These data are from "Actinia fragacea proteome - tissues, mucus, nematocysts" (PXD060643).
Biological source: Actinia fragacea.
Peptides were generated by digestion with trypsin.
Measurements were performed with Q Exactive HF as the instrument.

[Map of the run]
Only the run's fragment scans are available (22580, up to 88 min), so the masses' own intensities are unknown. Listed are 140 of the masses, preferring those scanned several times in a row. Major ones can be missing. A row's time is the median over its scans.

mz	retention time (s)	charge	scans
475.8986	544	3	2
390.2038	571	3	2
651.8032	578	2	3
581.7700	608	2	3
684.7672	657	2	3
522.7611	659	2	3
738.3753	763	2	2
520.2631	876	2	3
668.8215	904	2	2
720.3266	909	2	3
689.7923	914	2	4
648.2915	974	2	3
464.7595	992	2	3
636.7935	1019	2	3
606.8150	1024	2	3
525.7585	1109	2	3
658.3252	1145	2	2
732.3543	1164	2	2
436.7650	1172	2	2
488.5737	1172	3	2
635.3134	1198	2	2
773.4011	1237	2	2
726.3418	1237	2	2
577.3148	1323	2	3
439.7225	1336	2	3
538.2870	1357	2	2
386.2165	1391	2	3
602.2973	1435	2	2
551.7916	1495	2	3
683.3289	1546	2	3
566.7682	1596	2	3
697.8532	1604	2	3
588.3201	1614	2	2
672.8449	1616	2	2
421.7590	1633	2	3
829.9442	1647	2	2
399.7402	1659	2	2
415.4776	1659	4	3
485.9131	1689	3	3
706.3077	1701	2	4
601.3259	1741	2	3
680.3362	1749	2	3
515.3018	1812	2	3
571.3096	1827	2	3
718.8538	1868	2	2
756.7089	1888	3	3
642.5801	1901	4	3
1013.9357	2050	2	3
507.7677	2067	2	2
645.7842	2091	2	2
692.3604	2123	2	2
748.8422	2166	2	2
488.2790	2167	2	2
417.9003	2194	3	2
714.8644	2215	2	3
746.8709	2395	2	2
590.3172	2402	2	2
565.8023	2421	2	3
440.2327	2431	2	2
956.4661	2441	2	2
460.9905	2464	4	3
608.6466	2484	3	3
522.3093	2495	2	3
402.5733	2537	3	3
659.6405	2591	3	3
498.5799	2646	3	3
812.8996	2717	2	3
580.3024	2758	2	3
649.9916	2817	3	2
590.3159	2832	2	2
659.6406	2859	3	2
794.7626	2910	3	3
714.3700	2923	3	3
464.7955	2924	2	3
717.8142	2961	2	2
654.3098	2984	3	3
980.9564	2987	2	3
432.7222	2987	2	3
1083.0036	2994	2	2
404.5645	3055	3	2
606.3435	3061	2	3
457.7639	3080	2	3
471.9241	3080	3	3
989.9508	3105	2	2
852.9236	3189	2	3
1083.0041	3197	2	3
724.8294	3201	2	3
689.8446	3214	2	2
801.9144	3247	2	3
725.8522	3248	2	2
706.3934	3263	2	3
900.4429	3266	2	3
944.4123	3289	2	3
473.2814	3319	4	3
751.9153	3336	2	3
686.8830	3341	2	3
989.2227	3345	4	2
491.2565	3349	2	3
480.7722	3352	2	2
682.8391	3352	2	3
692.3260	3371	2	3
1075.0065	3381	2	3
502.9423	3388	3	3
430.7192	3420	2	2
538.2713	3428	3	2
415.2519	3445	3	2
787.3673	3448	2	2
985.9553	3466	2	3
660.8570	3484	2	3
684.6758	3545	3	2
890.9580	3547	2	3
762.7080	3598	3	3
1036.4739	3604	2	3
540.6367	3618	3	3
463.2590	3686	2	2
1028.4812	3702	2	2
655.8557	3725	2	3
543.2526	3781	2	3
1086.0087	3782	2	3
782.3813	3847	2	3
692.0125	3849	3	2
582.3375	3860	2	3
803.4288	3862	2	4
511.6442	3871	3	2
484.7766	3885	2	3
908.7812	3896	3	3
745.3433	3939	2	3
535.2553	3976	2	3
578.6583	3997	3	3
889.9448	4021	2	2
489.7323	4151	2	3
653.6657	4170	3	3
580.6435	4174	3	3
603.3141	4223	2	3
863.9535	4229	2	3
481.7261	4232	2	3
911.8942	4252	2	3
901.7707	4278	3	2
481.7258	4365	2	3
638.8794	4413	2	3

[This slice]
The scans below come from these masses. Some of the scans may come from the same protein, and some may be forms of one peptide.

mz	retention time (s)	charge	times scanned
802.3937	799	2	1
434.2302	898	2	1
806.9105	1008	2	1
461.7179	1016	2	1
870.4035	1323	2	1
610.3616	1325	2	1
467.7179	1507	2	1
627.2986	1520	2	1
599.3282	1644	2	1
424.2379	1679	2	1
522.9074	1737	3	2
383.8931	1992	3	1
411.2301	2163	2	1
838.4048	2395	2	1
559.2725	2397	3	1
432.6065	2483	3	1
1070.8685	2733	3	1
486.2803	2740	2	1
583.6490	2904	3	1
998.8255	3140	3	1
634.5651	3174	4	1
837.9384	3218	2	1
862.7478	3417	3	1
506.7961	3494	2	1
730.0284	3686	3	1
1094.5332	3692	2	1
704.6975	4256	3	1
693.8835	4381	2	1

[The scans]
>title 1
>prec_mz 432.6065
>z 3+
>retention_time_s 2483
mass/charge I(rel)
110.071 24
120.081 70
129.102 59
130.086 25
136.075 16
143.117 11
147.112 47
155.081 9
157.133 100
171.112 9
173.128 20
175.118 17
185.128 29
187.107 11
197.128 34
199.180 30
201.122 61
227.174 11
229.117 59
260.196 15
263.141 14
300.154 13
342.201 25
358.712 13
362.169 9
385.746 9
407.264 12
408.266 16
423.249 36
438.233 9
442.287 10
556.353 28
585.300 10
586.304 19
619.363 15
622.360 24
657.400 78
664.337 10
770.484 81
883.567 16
Best match: ALDLIITGRPVK
Reliability: 99%
Could also be: none in contention
From: Uncharacterized protein LOC116295133 (LOC116295133, A0A6P8I1G1, Actinia tenebrosa)
Fragment ions: 129.102 y1-H2O, 130.086 y1-NH3, 147.112 y1, 157.133 a2, 185.128 b2, 300.154 b3, 342.201 int. LDL, 385.746 y7^2, 442.287 y8^2, 556.353 y5, 657.400 y6, 770.484 y7, 883.567 y8

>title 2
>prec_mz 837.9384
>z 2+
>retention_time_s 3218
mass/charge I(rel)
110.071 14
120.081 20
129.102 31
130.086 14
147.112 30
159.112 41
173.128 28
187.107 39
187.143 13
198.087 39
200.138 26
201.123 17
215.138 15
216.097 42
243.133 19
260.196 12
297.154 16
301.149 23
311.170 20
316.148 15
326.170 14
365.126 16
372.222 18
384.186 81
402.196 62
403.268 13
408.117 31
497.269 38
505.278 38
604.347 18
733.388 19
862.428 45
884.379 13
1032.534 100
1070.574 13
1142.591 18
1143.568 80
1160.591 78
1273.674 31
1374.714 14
Best match: SVNTIQGIEEVNMIK
Reliability: 99%
Could also be: none in contention
From: Transcription factor BTF3 (LOC116303855, A0A6P8ISQ4, Actinia tenebrosa)
Fragment ions: 129.102 y1-H2O, 130.086 y1-NH3, 147.112 y1, 159.112 a2, 187.107 b2, 187.143 int. TI-CO, 198.087 int. NT-H2O, 215.138 int. TI, 216.097 int. NT, 243.133 int. IE, 260.196 y2, 301.149 b3, 384.186 b4-H2O, 402.196 b4, 497.269 b5-H2O, 505.278 y4, 604.347 y5, 733.388 y6, 862.428 y7, 1032.534 y9, 1142.591 y10-H2O, 1143.568 y10-NH3, 1160.591 y10, 1273.674 y11, 1374.714 y12

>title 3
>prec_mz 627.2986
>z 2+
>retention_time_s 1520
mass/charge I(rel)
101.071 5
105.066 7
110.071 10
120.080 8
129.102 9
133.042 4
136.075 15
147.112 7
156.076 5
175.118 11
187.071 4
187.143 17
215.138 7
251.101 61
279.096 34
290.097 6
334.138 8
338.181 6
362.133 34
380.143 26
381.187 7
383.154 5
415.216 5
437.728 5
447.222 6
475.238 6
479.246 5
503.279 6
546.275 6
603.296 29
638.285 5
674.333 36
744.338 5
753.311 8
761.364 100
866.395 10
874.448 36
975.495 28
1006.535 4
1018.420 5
Best match: DYTLSAGAHYR
Reliability: 99%
Could also be: none in contention
From: Elastase-1-like (LOC116297737, A0A6P8I2Y9, Actinia tenebrosa)
Fragment ions: 110.071 Imm-H, 136.075 Imm-Y, 175.118 y1, 187.143 int. TL-CO, 215.138 int. TL, 251.101 a2, 279.096 b2, 338.181 y2, 362.133 b3-H2O, 380.143 b3, 381.187 y7^2, 437.728 y8^2, 475.238 y3, 479.246 y9-H2O^2, 546.275 y4, 603.296 y5, 674.333 y6, 744.338 y7-NH3, 761.364 y7, 874.448 y8, 975.495 y9

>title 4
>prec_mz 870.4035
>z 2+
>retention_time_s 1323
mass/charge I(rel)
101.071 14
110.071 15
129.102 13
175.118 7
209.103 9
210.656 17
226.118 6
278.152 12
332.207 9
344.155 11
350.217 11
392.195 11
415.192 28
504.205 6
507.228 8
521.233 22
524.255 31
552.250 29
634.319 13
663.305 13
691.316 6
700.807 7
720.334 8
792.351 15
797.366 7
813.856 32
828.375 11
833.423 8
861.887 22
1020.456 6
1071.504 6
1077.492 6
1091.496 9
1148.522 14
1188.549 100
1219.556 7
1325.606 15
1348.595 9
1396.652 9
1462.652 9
Best match: NTQAHPAIDEAAENMK
Reliability: 99%
Could also be: none in contention
From: Talin-2-like (LOC116304195, A0A6P8IU60, Actinia tenebrosa)
Fragment ions: 101.071 Imm-Q, 110.071 Imm-H, 129.102 y1-H2O, 209.103 int. AH, 278.152 y2, 344.155 b3, 392.195 y3, 415.192 b4, 504.205 y4-NH3, 521.233 y4, 524.255 a5, 552.250 b5, 663.305 y6, 720.334 b7, 792.351 y7, 833.423 b8, 861.887 precursor-NH3^2, 1020.456 y9, 1077.492 b10, 1091.496 y10, 1148.522 b11, 1188.549 y11, 1219.556 b12, 1325.606 y12, 1348.595 b13, 1396.652 y13, 1462.652 b14

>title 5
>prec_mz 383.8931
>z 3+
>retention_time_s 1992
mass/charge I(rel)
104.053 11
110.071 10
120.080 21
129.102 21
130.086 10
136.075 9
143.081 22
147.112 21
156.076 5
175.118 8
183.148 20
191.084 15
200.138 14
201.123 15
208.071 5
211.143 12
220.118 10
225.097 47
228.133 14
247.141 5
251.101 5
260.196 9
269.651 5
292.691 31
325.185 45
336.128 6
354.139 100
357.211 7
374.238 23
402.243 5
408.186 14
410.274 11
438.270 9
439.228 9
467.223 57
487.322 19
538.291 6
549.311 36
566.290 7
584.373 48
Best match: SHELVPINIK
Reliability: 99%
Could also be: none in contention
From: RNA-binding protein RO60 (LOC116296927, A0A6P8HZQ9, Actinia tenebrosa)
Fragment ions: 110.071 Imm-H, 129.102 y1-H2O, 130.086 y1-NH3, 147.112 y1, 183.148 int. PI-CO, 200.138 int. IN-CO, 211.143 int. PI, 225.097 b2, 228.133 int. IN, 260.196 y2, 292.691 y5^2, 325.185 int. PIN, 336.128 b3-H2O, 354.139 b3, 357.211 y3-NH3, 374.238 y3, 438.270 int. PINI, 439.228 a4, 467.223 b4, 487.322 y4, 566.290 b5, 584.373 y5

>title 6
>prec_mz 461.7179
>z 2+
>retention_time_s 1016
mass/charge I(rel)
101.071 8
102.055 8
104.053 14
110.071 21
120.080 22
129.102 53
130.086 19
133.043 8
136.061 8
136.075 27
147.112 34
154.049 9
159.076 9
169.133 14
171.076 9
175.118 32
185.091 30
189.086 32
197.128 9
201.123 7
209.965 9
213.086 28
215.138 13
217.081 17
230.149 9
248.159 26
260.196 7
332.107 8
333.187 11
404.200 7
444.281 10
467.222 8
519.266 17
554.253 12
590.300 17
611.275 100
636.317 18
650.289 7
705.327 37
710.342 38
Best match: DPVGSYER
Reliability: 99%
Could also be: none in contention
From: Proteasome subunit beta (LOC116289169, A0A6P8H9Q8, Actinia tenebrosa)
Fragment ions: 102.055 Imm-E, 136.075 Imm-Y, 175.118 y1, 185.091 a2, 213.086 b2, 404.200 y7^2, 467.222 y3, 554.253 y4, 611.275 y5, 710.342 y6

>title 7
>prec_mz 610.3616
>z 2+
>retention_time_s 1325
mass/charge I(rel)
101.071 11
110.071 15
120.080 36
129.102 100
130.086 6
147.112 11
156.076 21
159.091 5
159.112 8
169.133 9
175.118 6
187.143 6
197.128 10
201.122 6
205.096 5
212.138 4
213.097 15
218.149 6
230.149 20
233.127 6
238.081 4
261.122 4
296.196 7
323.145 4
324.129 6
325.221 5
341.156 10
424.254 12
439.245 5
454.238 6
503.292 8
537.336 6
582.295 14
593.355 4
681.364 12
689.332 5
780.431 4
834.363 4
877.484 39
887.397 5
Best match: LTKPVVGAIQGH
Reliability: 99%
Could also be: none in contention
From: Uncharacterized protein LOC116295133 (LOC116295133, A0A6P8I1G1, Actinia tenebrosa)
Fragment ions: 101.071 Imm-Q, 110.071 Imm-H, 156.076 y1, 187.143 a2, 197.128 b2-H2O, 213.097 y2, 296.196 int. PVV, 323.145 y3-H2O, 324.129 y3-NH3, 325.221 b3-H2O, 341.156 y3, 424.254 int. PVVGA, 439.245 y9^2, 454.238 y4, 503.292 y10^2, 537.336 int. PVVGAI, 582.295 y6, 681.364 y7, 780.431 y8, 877.484 y9

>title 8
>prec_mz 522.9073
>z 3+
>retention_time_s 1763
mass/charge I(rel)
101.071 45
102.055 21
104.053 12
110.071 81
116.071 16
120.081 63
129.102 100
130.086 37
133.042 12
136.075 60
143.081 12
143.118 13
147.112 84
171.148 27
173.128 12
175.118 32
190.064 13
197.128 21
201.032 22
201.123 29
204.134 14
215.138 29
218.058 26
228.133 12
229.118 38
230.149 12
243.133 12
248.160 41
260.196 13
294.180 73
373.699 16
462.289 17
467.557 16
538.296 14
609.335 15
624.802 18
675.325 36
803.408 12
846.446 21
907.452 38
Best match: GC(cam)TGFHGDC(cam)LTLTK
Reliability: 90%
Could also be: none in contention
From: Proteasome subunit beta (LOC116289169, A0A6P8H9Q8, Actinia tenebrosa)
Fragment ions: 110.071 Imm-H, 116.071 y2-NH3^2, 120.081 Imm-F, 129.102 y1-H2O, 130.086 y1-NH3, 133.042 Imm-C(cam), 147.112 y1, 190.064 a2, 197.128 int. LT-H2O, 215.138 int. LT, 218.058 b2, 230.149 y2-H2O, 248.160 y2, 462.289 y4, 624.802 y11^2, 675.325 y12^2, 907.452 y8

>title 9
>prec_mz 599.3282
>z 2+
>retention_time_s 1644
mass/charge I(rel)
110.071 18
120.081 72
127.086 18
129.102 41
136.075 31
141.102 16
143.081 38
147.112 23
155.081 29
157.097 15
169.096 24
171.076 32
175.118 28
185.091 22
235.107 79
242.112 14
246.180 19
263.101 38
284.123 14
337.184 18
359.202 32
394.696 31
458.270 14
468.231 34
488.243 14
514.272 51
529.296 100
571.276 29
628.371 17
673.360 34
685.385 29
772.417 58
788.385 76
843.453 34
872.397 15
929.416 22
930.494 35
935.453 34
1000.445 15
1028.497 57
Best match: IGPSASGVPGEVK
Reliability: 99%
Could also be: none in contention
From: Glutathione hydrolase 1 proenzyme-like (LOC116287880, A0A6P8H4U7, Actinia tenebrosa)
Fragment ions: 129.102 y1-H2O, 147.112 y1, 242.112 int. GPS, 246.180 y2, 284.123 int. PGE, 337.184 b4-H2O, 514.272 y11^2, 529.296 y5, 685.385 y7, 772.417 y8, 843.453 y9, 930.494 y10

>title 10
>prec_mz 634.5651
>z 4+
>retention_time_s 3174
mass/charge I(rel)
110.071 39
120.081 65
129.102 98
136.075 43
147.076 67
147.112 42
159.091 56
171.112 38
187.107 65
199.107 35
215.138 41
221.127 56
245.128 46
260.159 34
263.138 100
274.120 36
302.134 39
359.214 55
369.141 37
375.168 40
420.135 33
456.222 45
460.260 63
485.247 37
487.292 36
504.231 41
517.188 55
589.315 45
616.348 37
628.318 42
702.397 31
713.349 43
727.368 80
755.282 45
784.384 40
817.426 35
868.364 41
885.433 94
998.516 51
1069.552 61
Best match: GGHNC(cam)GATLLTPTWAITAAHC(cam)VAR
Reliability: 90%
Could also be: none in contention
From: Elastase-1-like (LOC116297737, A0A6P8I2Y9, Actinia tenebrosa)
Fragment ions: 110.071 Imm-H, 159.091 Imm-W, 369.141 b8-H2O^2, 456.222 int. PTWA, 485.247 y13^3, 628.318 y11^2, 713.349 y6, 727.368 y13^2, 755.282 b8, 784.384 y7, 868.364 b9, 885.433 y8, 998.516 y9, 1069.552 y10

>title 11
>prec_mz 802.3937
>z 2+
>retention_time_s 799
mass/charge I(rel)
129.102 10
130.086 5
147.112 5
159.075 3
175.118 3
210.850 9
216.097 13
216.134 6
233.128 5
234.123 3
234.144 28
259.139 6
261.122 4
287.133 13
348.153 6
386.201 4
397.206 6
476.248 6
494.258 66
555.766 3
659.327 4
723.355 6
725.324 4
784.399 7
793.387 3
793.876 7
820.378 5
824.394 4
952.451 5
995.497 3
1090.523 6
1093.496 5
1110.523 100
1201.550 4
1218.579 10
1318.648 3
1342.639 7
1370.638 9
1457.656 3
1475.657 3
Best match: SAGAVQNRPNDPYSK
Reliability: 99%
Could also be: none in contention
From: Talin-2-like (LOC116304195, A0A6P8IU60, Actinia tenebrosa)
Fragment ions: 129.102 y1-H2O, 130.086 y1-NH3, 147.112 y1, 159.075 b2, 216.097 b3, 216.134 y2-H2O, 233.128 int. PY-CO, 234.144 y2, 259.139 a4, 261.122 int. PY, 287.133 b4, 348.153 int. PYS, 386.201 b5, 397.206 y3, 476.248 y4-H2O, 494.258 y4, 555.766 b11^2, 659.327 y11^2, 723.355 y13^2, 784.399 b8, 793.387 precursor-H2O^2, 793.876 precursor-NH3^2, 820.378 y7, 995.497 b10, 1090.523 y9, 1093.496 b11-NH3, 1110.523 b11, 1201.550 y10-NH3, 1218.579 y10, 1342.639 a13, 1370.638 b13, 1457.656 b14

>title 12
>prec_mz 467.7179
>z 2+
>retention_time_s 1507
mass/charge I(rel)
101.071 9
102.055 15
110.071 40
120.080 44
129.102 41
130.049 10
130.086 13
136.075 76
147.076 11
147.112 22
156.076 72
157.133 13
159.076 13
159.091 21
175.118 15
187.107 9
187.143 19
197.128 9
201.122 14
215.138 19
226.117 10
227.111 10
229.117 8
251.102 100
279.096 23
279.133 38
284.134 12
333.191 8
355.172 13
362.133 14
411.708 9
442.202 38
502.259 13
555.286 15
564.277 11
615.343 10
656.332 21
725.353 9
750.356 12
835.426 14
Against scan 3, this peptide measures about 319.16 Da lighter. The peaks in common include scan 3's b2. Moved by the same mass: that scan's y3 to 156.076 (y1 here), y4 to 227.111 (y2 here), y5 to 284.134 (y3 here), y6 to 355.172 (y4 here), y7 to 442.202 (y5 here).
Best match: DYTLSAGAH
Reliability: 99%
Could also be: none in contention
From: Elastase-1-like (LOC116297737, A0A6P8I2Y9, Actinia tenebrosa)
Fragment ions: 110.071 Imm-H, 136.075 Imm-Y, 156.076 y1, 159.076 int. SA, 187.143 int. TL-CO, 197.128 int. TL-H2O, 201.122 int. LS, 215.138 int. TL, 227.111 y2, 251.102 a2, 279.096 b2, 284.134 y3, 355.172 y4, 362.133 b3-H2O, 442.202 y5, 555.286 y6, 656.332 y7

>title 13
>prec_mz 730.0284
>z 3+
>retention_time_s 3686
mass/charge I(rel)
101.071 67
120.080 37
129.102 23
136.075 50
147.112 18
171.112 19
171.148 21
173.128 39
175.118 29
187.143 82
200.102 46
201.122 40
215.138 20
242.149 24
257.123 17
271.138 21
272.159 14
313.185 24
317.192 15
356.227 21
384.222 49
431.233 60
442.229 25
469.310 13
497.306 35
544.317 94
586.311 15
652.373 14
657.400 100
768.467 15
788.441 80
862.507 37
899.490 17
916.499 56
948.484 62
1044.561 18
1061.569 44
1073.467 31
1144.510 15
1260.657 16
Best match: LGAAALGSDDSDAQQMLLNAAR
Reliability: 99%
Could also be: none in contention
From: Talin-2-like (LOC116304195, A0A6P8IU60, Actinia tenebrosa)
Fragment ions: 101.071 Imm-Q, 171.112 b2, 175.118 y1, 200.102 int. AQ, 242.149 b3, 257.123 int. QQ, 271.138 int. GAAA, 313.185 b4, 317.192 y3, 356.227 a5, 384.222 b5, 431.233 y4, 469.310 a6, 497.306 b6, 544.317 y5, 657.400 y6, 788.441 y7, 916.499 y8, 1044.561 y9, 1073.467 b12, 1144.510 b13

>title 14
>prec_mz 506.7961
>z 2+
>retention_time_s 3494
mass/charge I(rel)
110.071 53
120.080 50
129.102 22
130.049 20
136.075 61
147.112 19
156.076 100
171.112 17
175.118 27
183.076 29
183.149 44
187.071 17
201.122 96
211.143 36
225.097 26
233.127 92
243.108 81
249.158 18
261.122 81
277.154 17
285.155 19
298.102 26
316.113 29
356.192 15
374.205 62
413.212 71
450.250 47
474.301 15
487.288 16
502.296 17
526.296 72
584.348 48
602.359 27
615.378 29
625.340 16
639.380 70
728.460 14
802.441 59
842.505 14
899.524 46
Best match: LPYLIGLSH
Reliability: 99%
Could also be: none in contention
From: Uncharacterized protein LOC116295133 (LOC116295133, A0A6P8I1G1, Actinia tenebrosa)
Fragment ions: 110.071 Imm-H, 136.075 Imm-Y, 156.076 y1, 171.112 int. IG, 183.149 a2, 201.122 int. LS, 211.143 b2, 225.097 y2-H2O, 233.127 int. PY-CO, 243.108 y2, 249.158 int. YL-CO, 261.122 int. PY, 277.154 int. YL, 356.192 y3, 374.205 b3, 413.212 y4, 450.250 y8^2, 487.288 b4, 526.296 y5, 639.380 y6, 802.441 y7

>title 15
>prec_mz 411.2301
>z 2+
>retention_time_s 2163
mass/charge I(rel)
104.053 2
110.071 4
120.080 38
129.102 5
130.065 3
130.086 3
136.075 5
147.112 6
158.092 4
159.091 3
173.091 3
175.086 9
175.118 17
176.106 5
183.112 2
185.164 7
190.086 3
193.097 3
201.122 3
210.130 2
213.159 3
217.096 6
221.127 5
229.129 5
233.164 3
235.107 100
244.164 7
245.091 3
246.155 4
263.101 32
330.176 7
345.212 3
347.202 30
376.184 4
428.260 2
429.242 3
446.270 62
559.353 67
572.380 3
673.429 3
Best match: DFLVTAR
Reliability: 99%
Could also be: none in contention
From: Large ribosomal subunit protein eL38 (LOC116298860, A0A6P8ID84, Actinia tenebrosa)
Fragment ions: 120.080 Imm-F, 158.092 y1-NH3, 173.091 int. TA, 175.118 y1, 183.112 int. VT-H2O, 185.164 int. LV-CO, 201.122 int. VT, 213.159 int. LV, 229.129 y2-NH3, 235.107 a2, 245.091 b2-H2O, 246.155 y2, 263.101 b2, 330.176 y3-NH3, 347.202 y3, 376.184 b3, 428.260 y4-H2O, 429.242 y4-NH3, 446.270 y4, 559.353 y5

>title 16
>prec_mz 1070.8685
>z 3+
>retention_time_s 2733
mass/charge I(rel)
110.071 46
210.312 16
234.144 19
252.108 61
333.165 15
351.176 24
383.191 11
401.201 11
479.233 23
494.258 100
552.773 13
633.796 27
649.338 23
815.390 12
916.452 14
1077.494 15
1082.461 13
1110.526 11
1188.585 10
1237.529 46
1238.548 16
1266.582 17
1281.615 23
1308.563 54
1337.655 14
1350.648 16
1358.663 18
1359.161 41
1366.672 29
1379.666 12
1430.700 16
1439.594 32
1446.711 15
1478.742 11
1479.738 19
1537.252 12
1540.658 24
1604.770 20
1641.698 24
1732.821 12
Best match: HNVQGLGESC(cam)IALVQSAGAVQN(deam)RPNDPYSK
Reliability: 45%
Could also be: HNVQGLGESC(cam)IALVQSAGAVQNRPN(deam)DPYSK (25%); HNVQGLGESC(cam)IALVQSAGAVQ(deam)NRPNDPYSK (20%)
Localization is not certain.
From: Talin-2-like (LOC116304195, A0A6P8IU60, Actinia tenebrosa)
Fragment ions for the first candidate: 110.071 Imm-H, 234.144 y2, 252.108 b2, 333.165 b3-H2O, 351.176 b3, 479.233 b4, 494.258 y4, 633.796 b12^2, 649.338 b6, 916.452 y17^2, 1082.461 b10, 1188.585 y22^2, 1266.582 b12, 1281.615 y24^2, 1350.648 b26-NH3^2, 1359.161 b26^2, 1366.672 y26^2, 1379.666 b13, 1430.700 y27^2, 1446.711 y13, 1478.742 b14, 1479.738 b14+i, 1537.252 y29^2, 1604.770 y15, 1732.821 y16

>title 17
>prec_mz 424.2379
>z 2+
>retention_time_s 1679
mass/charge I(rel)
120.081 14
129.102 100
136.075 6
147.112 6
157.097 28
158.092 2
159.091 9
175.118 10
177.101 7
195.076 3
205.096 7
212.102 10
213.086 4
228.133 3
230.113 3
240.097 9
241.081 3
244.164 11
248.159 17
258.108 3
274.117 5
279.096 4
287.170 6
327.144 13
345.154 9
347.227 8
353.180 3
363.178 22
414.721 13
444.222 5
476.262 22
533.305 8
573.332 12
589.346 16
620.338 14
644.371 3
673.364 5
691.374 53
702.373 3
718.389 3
Best match: GVASWVTK
Reliability: 99%
Could also be: none in contention
From: Elastase-1-like (LOC116297737, A0A6P8I2Y9, Actinia tenebrosa)
Fragment ions: 129.102 a2, 147.112 y1, 157.097 b2, 159.091 Imm-W, 228.133 b3, 248.159 y2, 274.117 int. SW, 327.144 int. ASW-H2O, 345.154 int. ASW, 347.227 y3, 444.222 int. VASW, 533.305 y4, 620.338 y5, 673.364 y6-H2O, 691.374 y6

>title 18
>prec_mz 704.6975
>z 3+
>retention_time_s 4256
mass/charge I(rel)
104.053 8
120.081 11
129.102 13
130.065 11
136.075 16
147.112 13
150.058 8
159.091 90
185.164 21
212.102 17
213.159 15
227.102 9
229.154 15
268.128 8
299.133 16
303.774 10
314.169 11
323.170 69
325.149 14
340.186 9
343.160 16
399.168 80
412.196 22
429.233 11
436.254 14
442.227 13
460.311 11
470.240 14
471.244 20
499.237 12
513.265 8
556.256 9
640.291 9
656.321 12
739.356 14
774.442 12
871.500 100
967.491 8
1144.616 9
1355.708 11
Best match: IVGGEQ(deam)ATPNSWPWQLSLK
Reliability: 90%
Could also be: none in contention
From: Elastase-1-like (LOC116297737, A0A6P8I2Y9, Actinia tenebrosa)
Fragment ions: 129.102 y1-H2O, 147.112 y1, 159.091 Imm-W, 185.164 a2, 212.102 int. PN, 213.159 b2, 299.133 int. PNS, 343.160 int. VGGE, 412.196 int. PWQ, 436.254 y7^2, 460.311 y4, 656.321 b7, 739.356 b8-H2O, 774.442 y6, 871.500 y7, 1144.616 y9, 1355.708 y11

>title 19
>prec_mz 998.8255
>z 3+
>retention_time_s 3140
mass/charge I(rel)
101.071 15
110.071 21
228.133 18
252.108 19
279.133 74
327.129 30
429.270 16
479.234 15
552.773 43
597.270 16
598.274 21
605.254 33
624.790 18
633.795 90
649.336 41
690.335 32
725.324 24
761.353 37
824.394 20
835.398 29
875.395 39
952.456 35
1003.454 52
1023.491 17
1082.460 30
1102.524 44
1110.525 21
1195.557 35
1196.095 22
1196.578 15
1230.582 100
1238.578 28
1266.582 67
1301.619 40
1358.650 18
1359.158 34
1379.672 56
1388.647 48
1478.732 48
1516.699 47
Best match: HNVQGLGESC(cam)IALVQSAGAVQNRPNDPY
Reliability: 99%
Could also be: none in contention
From: Talin-2-like (LOC116304195, A0A6P8IU60, Actinia tenebrosa)
Fragment ions: 101.071 Imm-Q, 110.071 Imm-H, 228.133 int. VQ, 252.108 b2, 279.133 y2, 327.129 int. PND, 479.234 b4, 598.274 b11^2, 605.254 y5, 624.790 b12-H2O^2, 633.795 b12^2, 649.336 b6, 690.335 b13^2, 761.353 y6, 835.398 b8, 875.395 y7, 1003.454 y8, 1082.460 b10, 1102.524 y9, 1195.557 b11, 1230.582 y11, 1266.582 b12, 1301.619 y12, 1358.650 b26^2, 1359.158 b26^2+i, 1379.672 b13, 1388.647 y13, 1478.732 b14, 1516.699 y14

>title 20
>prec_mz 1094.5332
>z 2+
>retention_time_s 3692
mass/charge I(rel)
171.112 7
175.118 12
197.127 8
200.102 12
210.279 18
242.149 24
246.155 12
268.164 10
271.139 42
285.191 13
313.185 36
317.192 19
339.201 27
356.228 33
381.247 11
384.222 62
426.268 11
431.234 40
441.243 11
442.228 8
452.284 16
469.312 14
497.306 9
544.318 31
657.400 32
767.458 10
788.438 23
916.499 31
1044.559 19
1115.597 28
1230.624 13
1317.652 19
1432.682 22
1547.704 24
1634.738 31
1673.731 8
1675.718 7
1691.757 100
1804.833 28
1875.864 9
Same neutral mass as scan 13, in a different charge state and at about the same time. The peaks in common include scan 13's y1, y3, y4, y5, y6, y7, y8 and y9.
Best match: LGAAALGSDDSDAQQMLLNAAR
Reliability: 99%
Could also be: none in contention
From: Talin-2-like (LOC116304195, A0A6P8IU60, Actinia tenebrosa)
Fragment ions: 171.112 b2, 175.118 y1, 200.102 int. AQ, 242.149 b3, 246.155 y2, 271.139 int. GAAA, 285.191 a4, 313.185 b4, 317.192 y3, 356.228 a5, 384.222 b5, 431.234 y4, 469.312 a6, 497.306 b6, 544.318 y5, 657.400 y6, 788.438 y7, 916.499 y8, 1044.559 y9, 1115.597 y10, 1230.624 y11, 1317.652 y12, 1432.682 y13, 1547.704 y14, 1634.738 y15, 1691.757 y16, 1804.833 y17, 1875.864 y18

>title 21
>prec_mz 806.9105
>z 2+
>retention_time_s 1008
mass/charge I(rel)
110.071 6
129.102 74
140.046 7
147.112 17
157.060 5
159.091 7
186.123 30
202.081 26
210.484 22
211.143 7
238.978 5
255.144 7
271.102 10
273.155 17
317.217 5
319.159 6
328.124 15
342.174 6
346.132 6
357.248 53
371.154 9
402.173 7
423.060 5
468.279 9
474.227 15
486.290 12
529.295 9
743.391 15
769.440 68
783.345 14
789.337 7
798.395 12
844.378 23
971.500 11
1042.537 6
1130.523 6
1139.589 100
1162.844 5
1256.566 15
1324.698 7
Best match: NSSGKPASDPSVEPLK
Reliability: 99%
Could also be: none in contention
From: Talin-2-like (LOC116304195, A0A6P8IU60, Actinia tenebrosa)
Fragment ions: 129.102 y1-H2O, 147.112 y1, 186.123 int. GK, 202.081 b2, 211.143 int. PL, 255.144 int. SGK-H2O, 271.102 b3-H2O, 273.155 int. SGK, 328.124 b4-H2O, 346.132 b4, 357.248 y3, 371.154 int. PASD, 468.279 y4-H2O, 474.227 b5, 486.290 y4, 769.440 y7, 798.395 precursor-NH3^2, 844.378 b9, 971.500 y9, 1042.537 y10, 1139.589 y11, 1256.566 b13, 1324.698 y13

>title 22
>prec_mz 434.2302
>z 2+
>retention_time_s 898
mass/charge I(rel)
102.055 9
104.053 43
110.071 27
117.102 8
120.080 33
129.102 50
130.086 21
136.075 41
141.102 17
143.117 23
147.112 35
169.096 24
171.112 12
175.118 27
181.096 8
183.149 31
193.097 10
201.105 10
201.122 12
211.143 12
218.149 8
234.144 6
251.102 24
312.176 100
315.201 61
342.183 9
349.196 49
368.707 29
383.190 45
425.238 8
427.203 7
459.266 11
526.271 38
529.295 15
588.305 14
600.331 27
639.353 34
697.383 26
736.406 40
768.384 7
Best match: MPIVDHR
Reliability: 99%
Could also be: none in contention
From: Elastase-1-like (LOC116297737, A0A6P8I2Y9, Actinia tenebrosa)
Fragment ions: 104.053 Imm-M, 110.071 Imm-H, 175.118 y1, 201.105 a2, 312.176 y2, 342.183 b3, 368.707 y6^2, 425.238 int. PIVD, 427.203 y3, 526.271 y4, 639.353 y5, 736.406 y6

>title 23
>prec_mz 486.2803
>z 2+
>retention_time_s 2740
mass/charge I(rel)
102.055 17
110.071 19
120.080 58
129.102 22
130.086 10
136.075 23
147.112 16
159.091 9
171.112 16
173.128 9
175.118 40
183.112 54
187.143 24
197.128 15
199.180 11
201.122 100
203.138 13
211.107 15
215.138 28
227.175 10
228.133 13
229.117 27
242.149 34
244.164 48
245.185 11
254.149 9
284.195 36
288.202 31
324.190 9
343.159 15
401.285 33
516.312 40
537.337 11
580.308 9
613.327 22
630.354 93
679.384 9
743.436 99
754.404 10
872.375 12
Best match: EVLNDILR
Reliability: 99%
Could also be: none in contention
From: RNA-binding protein RO60 (LOC116296927, A0A6P8HZQ9, Actinia tenebrosa)
Fragment ions: 102.055 a1, 175.118 y1, 199.180 int. IL-CO, 201.122 a2, 211.107 b2-H2O, 227.175 int. IL, 228.133 int. LN, 229.117 b2, 288.202 y2, 324.190 b3-H2O, 343.159 int. LND, 401.285 y3, 516.312 y4, 613.327 y5-NH3, 630.354 y5, 743.436 y6

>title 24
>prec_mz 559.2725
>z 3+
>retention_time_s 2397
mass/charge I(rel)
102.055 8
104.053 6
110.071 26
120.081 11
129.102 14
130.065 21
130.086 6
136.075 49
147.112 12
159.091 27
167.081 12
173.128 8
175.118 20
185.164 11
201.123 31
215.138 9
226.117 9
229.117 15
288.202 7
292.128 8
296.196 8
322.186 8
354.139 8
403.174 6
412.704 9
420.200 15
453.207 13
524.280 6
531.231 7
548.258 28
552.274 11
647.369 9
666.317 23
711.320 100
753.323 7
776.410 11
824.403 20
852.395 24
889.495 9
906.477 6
Best match: VSEHVNWIYQNMR
Reliability: 99%
Could also be: none in contention
From: Elastase-1-like (LOC116297737, A0A6P8I2Y9, Actinia tenebrosa)
Fragment ions: 102.055 Imm-E, 104.053 Imm-M, 110.071 Imm-H, 136.075 Imm-Y, 159.091 Imm-W, 175.118 y1, 292.128 int. YQ, 354.139 int. SEH, 403.174 y3-NH3, 412.704 y6^2, 420.200 y3, 453.207 b4, 524.280 a5, 531.231 y4-NH3, 548.258 y4, 552.274 b5, 666.317 b6, 711.320 y5, 824.403 y6, 852.395 b7

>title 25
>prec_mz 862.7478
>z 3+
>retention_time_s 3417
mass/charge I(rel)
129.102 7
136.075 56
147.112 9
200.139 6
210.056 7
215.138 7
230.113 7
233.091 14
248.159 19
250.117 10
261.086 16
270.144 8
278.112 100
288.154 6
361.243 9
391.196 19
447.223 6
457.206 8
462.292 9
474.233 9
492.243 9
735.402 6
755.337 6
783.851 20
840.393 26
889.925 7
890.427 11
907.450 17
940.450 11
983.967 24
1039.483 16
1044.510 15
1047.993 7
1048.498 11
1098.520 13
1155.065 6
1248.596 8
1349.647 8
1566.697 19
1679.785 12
Relative to scan 8, the neutral mass is about 1019.52 Da heavier. Shared peaks include that scan's y1, y2 and y4.
Best match: YNLTQSTVLGC(cam)TGFHGDC(cam)LTLTK
Reliability: 99%
Could also be: none in contention
From: Proteasome subunit beta (LOC116289169, A0A6P8H9Q8, Actinia tenebrosa)
Fragment ions: 129.102 y1-H2O, 136.075 Imm-Y, 147.112 y1, 215.138 int. LT, 230.113 int. TQ, 248.159 y2, 250.117 a2, 261.086 b2-NH3, 270.144 int. STV-H2O, 278.112 b2, 288.154 int. STV, 361.243 y3, 391.196 b3, 462.292 y4, 474.233 b4-H2O, 492.243 b4, 735.402 y6, 755.337 y13^2, 783.851 y14^2, 840.393 b15^2, 889.925 y16^2, 890.427 b8-NH3, 907.450 b8, 940.450 y17^2, 983.967 y18^2, 1039.483 y19-NH3^2, 1044.510 y9, 1047.993 y19^2, 1048.498 y19^2+i, 1098.520 y20^2, 1155.065 y21^2, 1248.596 y11, 1349.647 y12, 1566.697 y14, 1679.785 b15

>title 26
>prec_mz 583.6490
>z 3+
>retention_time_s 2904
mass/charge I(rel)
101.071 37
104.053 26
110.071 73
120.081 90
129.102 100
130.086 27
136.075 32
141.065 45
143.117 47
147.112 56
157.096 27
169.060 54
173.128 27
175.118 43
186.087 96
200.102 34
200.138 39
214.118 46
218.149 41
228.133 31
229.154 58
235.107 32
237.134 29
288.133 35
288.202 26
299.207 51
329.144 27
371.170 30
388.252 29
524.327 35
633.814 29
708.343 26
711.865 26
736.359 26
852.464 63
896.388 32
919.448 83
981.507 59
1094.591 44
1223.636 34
Best match: VGGIAQELEAQEHVLR
Reliability: 99%
Could also be: none in contention
From: Talin-2-like (LOC116304195, A0A6P8IU60, Actinia tenebrosa)
Fragment ions: 101.071 Imm-Q, 110.071 Imm-H, 129.102 a2, 157.096 b2, 175.118 y1, 214.118 b3, 228.133 int. GGI, 288.202 y2, 329.144 int. AQE, 524.327 y4, 711.865 y12^2, 852.464 y7, 981.507 y8, 1094.591 y9, 1223.636 y10

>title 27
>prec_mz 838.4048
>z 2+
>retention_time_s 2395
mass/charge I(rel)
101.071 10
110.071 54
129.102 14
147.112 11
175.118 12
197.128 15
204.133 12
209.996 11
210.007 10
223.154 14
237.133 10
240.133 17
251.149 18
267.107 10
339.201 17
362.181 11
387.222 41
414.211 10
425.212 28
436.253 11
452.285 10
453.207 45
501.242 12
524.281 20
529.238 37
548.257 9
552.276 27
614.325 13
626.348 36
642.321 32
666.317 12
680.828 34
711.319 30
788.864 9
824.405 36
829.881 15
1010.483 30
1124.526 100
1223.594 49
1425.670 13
The same neutral mass as scan 24, at another charge and at about the same time. Shared peaks include scan 24's b4, b5, b6, y1, y4, y5 and y6.
Best match: VSEHVNWIYQNMR
Reliability: 99%
Could also be: none in contention
From: Elastase-1-like (LOC116297737, A0A6P8I2Y9, Actinia tenebrosa)
Fragment ions: 101.071 Imm-Q, 110.071 Imm-H, 175.118 y1, 237.133 int. HV, 267.107 int. EH, 414.211 int. NWI, 425.212 a4, 453.207 b4, 524.281 a5, 548.257 y4, 552.276 b5, 666.317 b6, 680.828 y10^2, 711.319 y5, 788.864 y12^2, 824.405 y6, 829.881 precursor-NH3^2, 1010.483 y7, 1124.526 y8, 1223.594 y9

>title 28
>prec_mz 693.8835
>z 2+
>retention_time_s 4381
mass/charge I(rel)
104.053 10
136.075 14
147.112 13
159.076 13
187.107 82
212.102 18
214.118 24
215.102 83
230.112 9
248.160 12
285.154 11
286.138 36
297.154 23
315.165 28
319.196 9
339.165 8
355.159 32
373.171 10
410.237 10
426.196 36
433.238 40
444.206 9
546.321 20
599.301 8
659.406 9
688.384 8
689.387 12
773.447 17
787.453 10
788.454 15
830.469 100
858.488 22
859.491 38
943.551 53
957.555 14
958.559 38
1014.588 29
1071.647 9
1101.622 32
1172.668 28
Best match: DVASALGNLINATK
Reliability: 99%
Could also be: none in contention
From: Talin-2-like (LOC116304195, A0A6P8IU60, Actinia tenebrosa)
Fragment ions: 147.112 y1, 159.076 int. AS, 187.107 a2, 212.102 int. ASA-H2O, 215.102 b2, 230.112 int. ASA, 248.160 y2, 285.154 int. LGN, 286.138 b3, 319.196 y3, 355.159 b4-H2O, 373.171 b4, 426.196 b5-H2O, 433.238 y4, 444.206 b5, 546.321 y5, 659.406 y6, 773.447 y7, 830.469 y8, 943.551 y9, 1014.588 y10, 1101.622 y11, 1172.668 y12
Likely also present: VNTLVAVADELIK/2 at m/z 692.91, with 214.118 b2, 315.165 b3, 688.384 y6, 787.453 y7, 858.488 y8, 957.555 y9

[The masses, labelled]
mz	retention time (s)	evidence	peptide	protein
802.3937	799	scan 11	SAGAVQNRPNDPYSK	Talin-2-like (A0A6P8IU60)
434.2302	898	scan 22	MPIVDHR	Elastase-1-like (A0A6P8I2Y9)
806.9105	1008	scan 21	NSSGKPASDPSVEPLK	Talin-2-like (A0A6P8IU60)
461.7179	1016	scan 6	DPVGSYER	Proteasome subunit beta (A0A6P8H9Q8)
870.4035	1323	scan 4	NTQAHPAIDEAAENMK	Talin-2-like (A0A6P8IU60)
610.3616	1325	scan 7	LTKPVVGAIQGH	Uncharacterized protein LOC116295133 (A0A6P8I1G1)
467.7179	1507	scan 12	DYTLSAGAH	Elastase-1-like (A0A6P8I2Y9)
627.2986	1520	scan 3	DYTLSAGAHYR	Elastase-1-like (A0A6P8I2Y9)
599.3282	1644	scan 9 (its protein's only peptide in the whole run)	IGPSASGVPGEVK	Glutathione hydrolase 1 proenzyme-like (A0A6P8H4U7) (rests on one peptide)
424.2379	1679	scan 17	GVASWVTK	Elastase-1-like (A0A6P8I2Y9)
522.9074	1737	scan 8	GC(cam)TGFHGDC(cam)LTLTK	Proteasome subunit beta (A0A6P8H9Q8)
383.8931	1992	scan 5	SHELVPINIK	RNA-binding protein RO60 (A0A6P8HZQ9)
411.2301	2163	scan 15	DFLVTAR	Large ribosomal subunit protein eL38 (A0A6P8ID84)
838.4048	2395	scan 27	VSEHVNWIYQNMR	Elastase-1-like (A0A6P8I2Y9)
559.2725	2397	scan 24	VSEHVNWIYQNMR	Elastase-1-like (A0A6P8I2Y9)
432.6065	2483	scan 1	ALDLIITGRPVK	Uncharacterized protein LOC116295133 (A0A6P8I1G1)
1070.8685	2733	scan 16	HNVQGLGESC(cam)IALVQSAGAVQN(deam)RPNDPYSK (site uncertain)	Talin-2-like (A0A6P8IU60)
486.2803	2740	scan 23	EVLNDILR	RNA-binding protein RO60 (A0A6P8HZQ9)
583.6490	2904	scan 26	VGGIAQELEAQEHVLR	Talin-2-like (A0A6P8IU60)
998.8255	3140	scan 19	HNVQGLGESC(cam)IALVQSAGAVQNRPNDPY	Talin-2-like (A0A6P8IU60)
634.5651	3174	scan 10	GGHNC(cam)GATLLTPTWAITAAHC(cam)VAR	Elastase-1-like (A0A6P8I2Y9)
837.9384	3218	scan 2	SVNTIQGIEEVNMIK	Transcription factor BTF3 (A0A6P8ISQ4)
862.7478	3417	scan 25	YNLTQSTVLGC(cam)TGFHGDC(cam)LTLTK	Proteasome subunit beta (A0A6P8H9Q8)
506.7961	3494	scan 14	LPYLIGLSH	Uncharacterized protein LOC116295133 (A0A6P8I1G1)
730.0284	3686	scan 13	LGAAALGSDDSDAQQMLLNAAR	Talin-2-like (A0A6P8IU60)
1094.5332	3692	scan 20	LGAAALGSDDSDAQQMLLNAAR	Talin-2-like (A0A6P8IU60)
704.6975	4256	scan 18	IVGGEQ(deam)ATPNSWPWQLSLK	Elastase-1-like (A0A6P8I2Y9)
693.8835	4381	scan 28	DVASALGNLINATK	Talin-2-like (A0A6P8IU60)

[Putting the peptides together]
- Scans 1, 7 and 14: 3 peptides of Uncharacterized protein LOC116295133 (LOC116295133, A0A6P8I1G1, Actinia tenebrosa). These scans cover residues 123-134 and 176-196 of its 294 residues.
- Scans 3, 10, 12, 17, 18, 22, 24 and 27: 7 peptides of Elastase-1-like (LOC116297737, A0A6P8I2Y9, Actinia tenebrosa). These scans cover residues 27-45, 48-71, 77-87, 172-178, 224-231 and 245-257 of its 258 residues.
- Scans 4, 11, 13, 16, 19, 20, 21, 26 and 28: 8 peptides of Talin-2-like (LOC116304195, A0A6P8IU60, Actinia tenebrosa). These scans cover residues 1809-1824, 1945-1974, 2092-2143 and 2521-2536 of its 2562 residues.
- Scans 5 and 23: 2 peptides of RNA-binding protein RO60 (LOC116296927, A0A6P8HZQ9, Actinia tenebrosa). These scans cover residues 130-137 and 433-442 of its 556 residues.
- Scans 6, 8 and 25: 3 peptides of Proteasome subunit beta (LOC116289169, A0A6P8H9Q8, Actinia tenebrosa). These scans cover residues 60-82 and 141-148 of its 228 residues.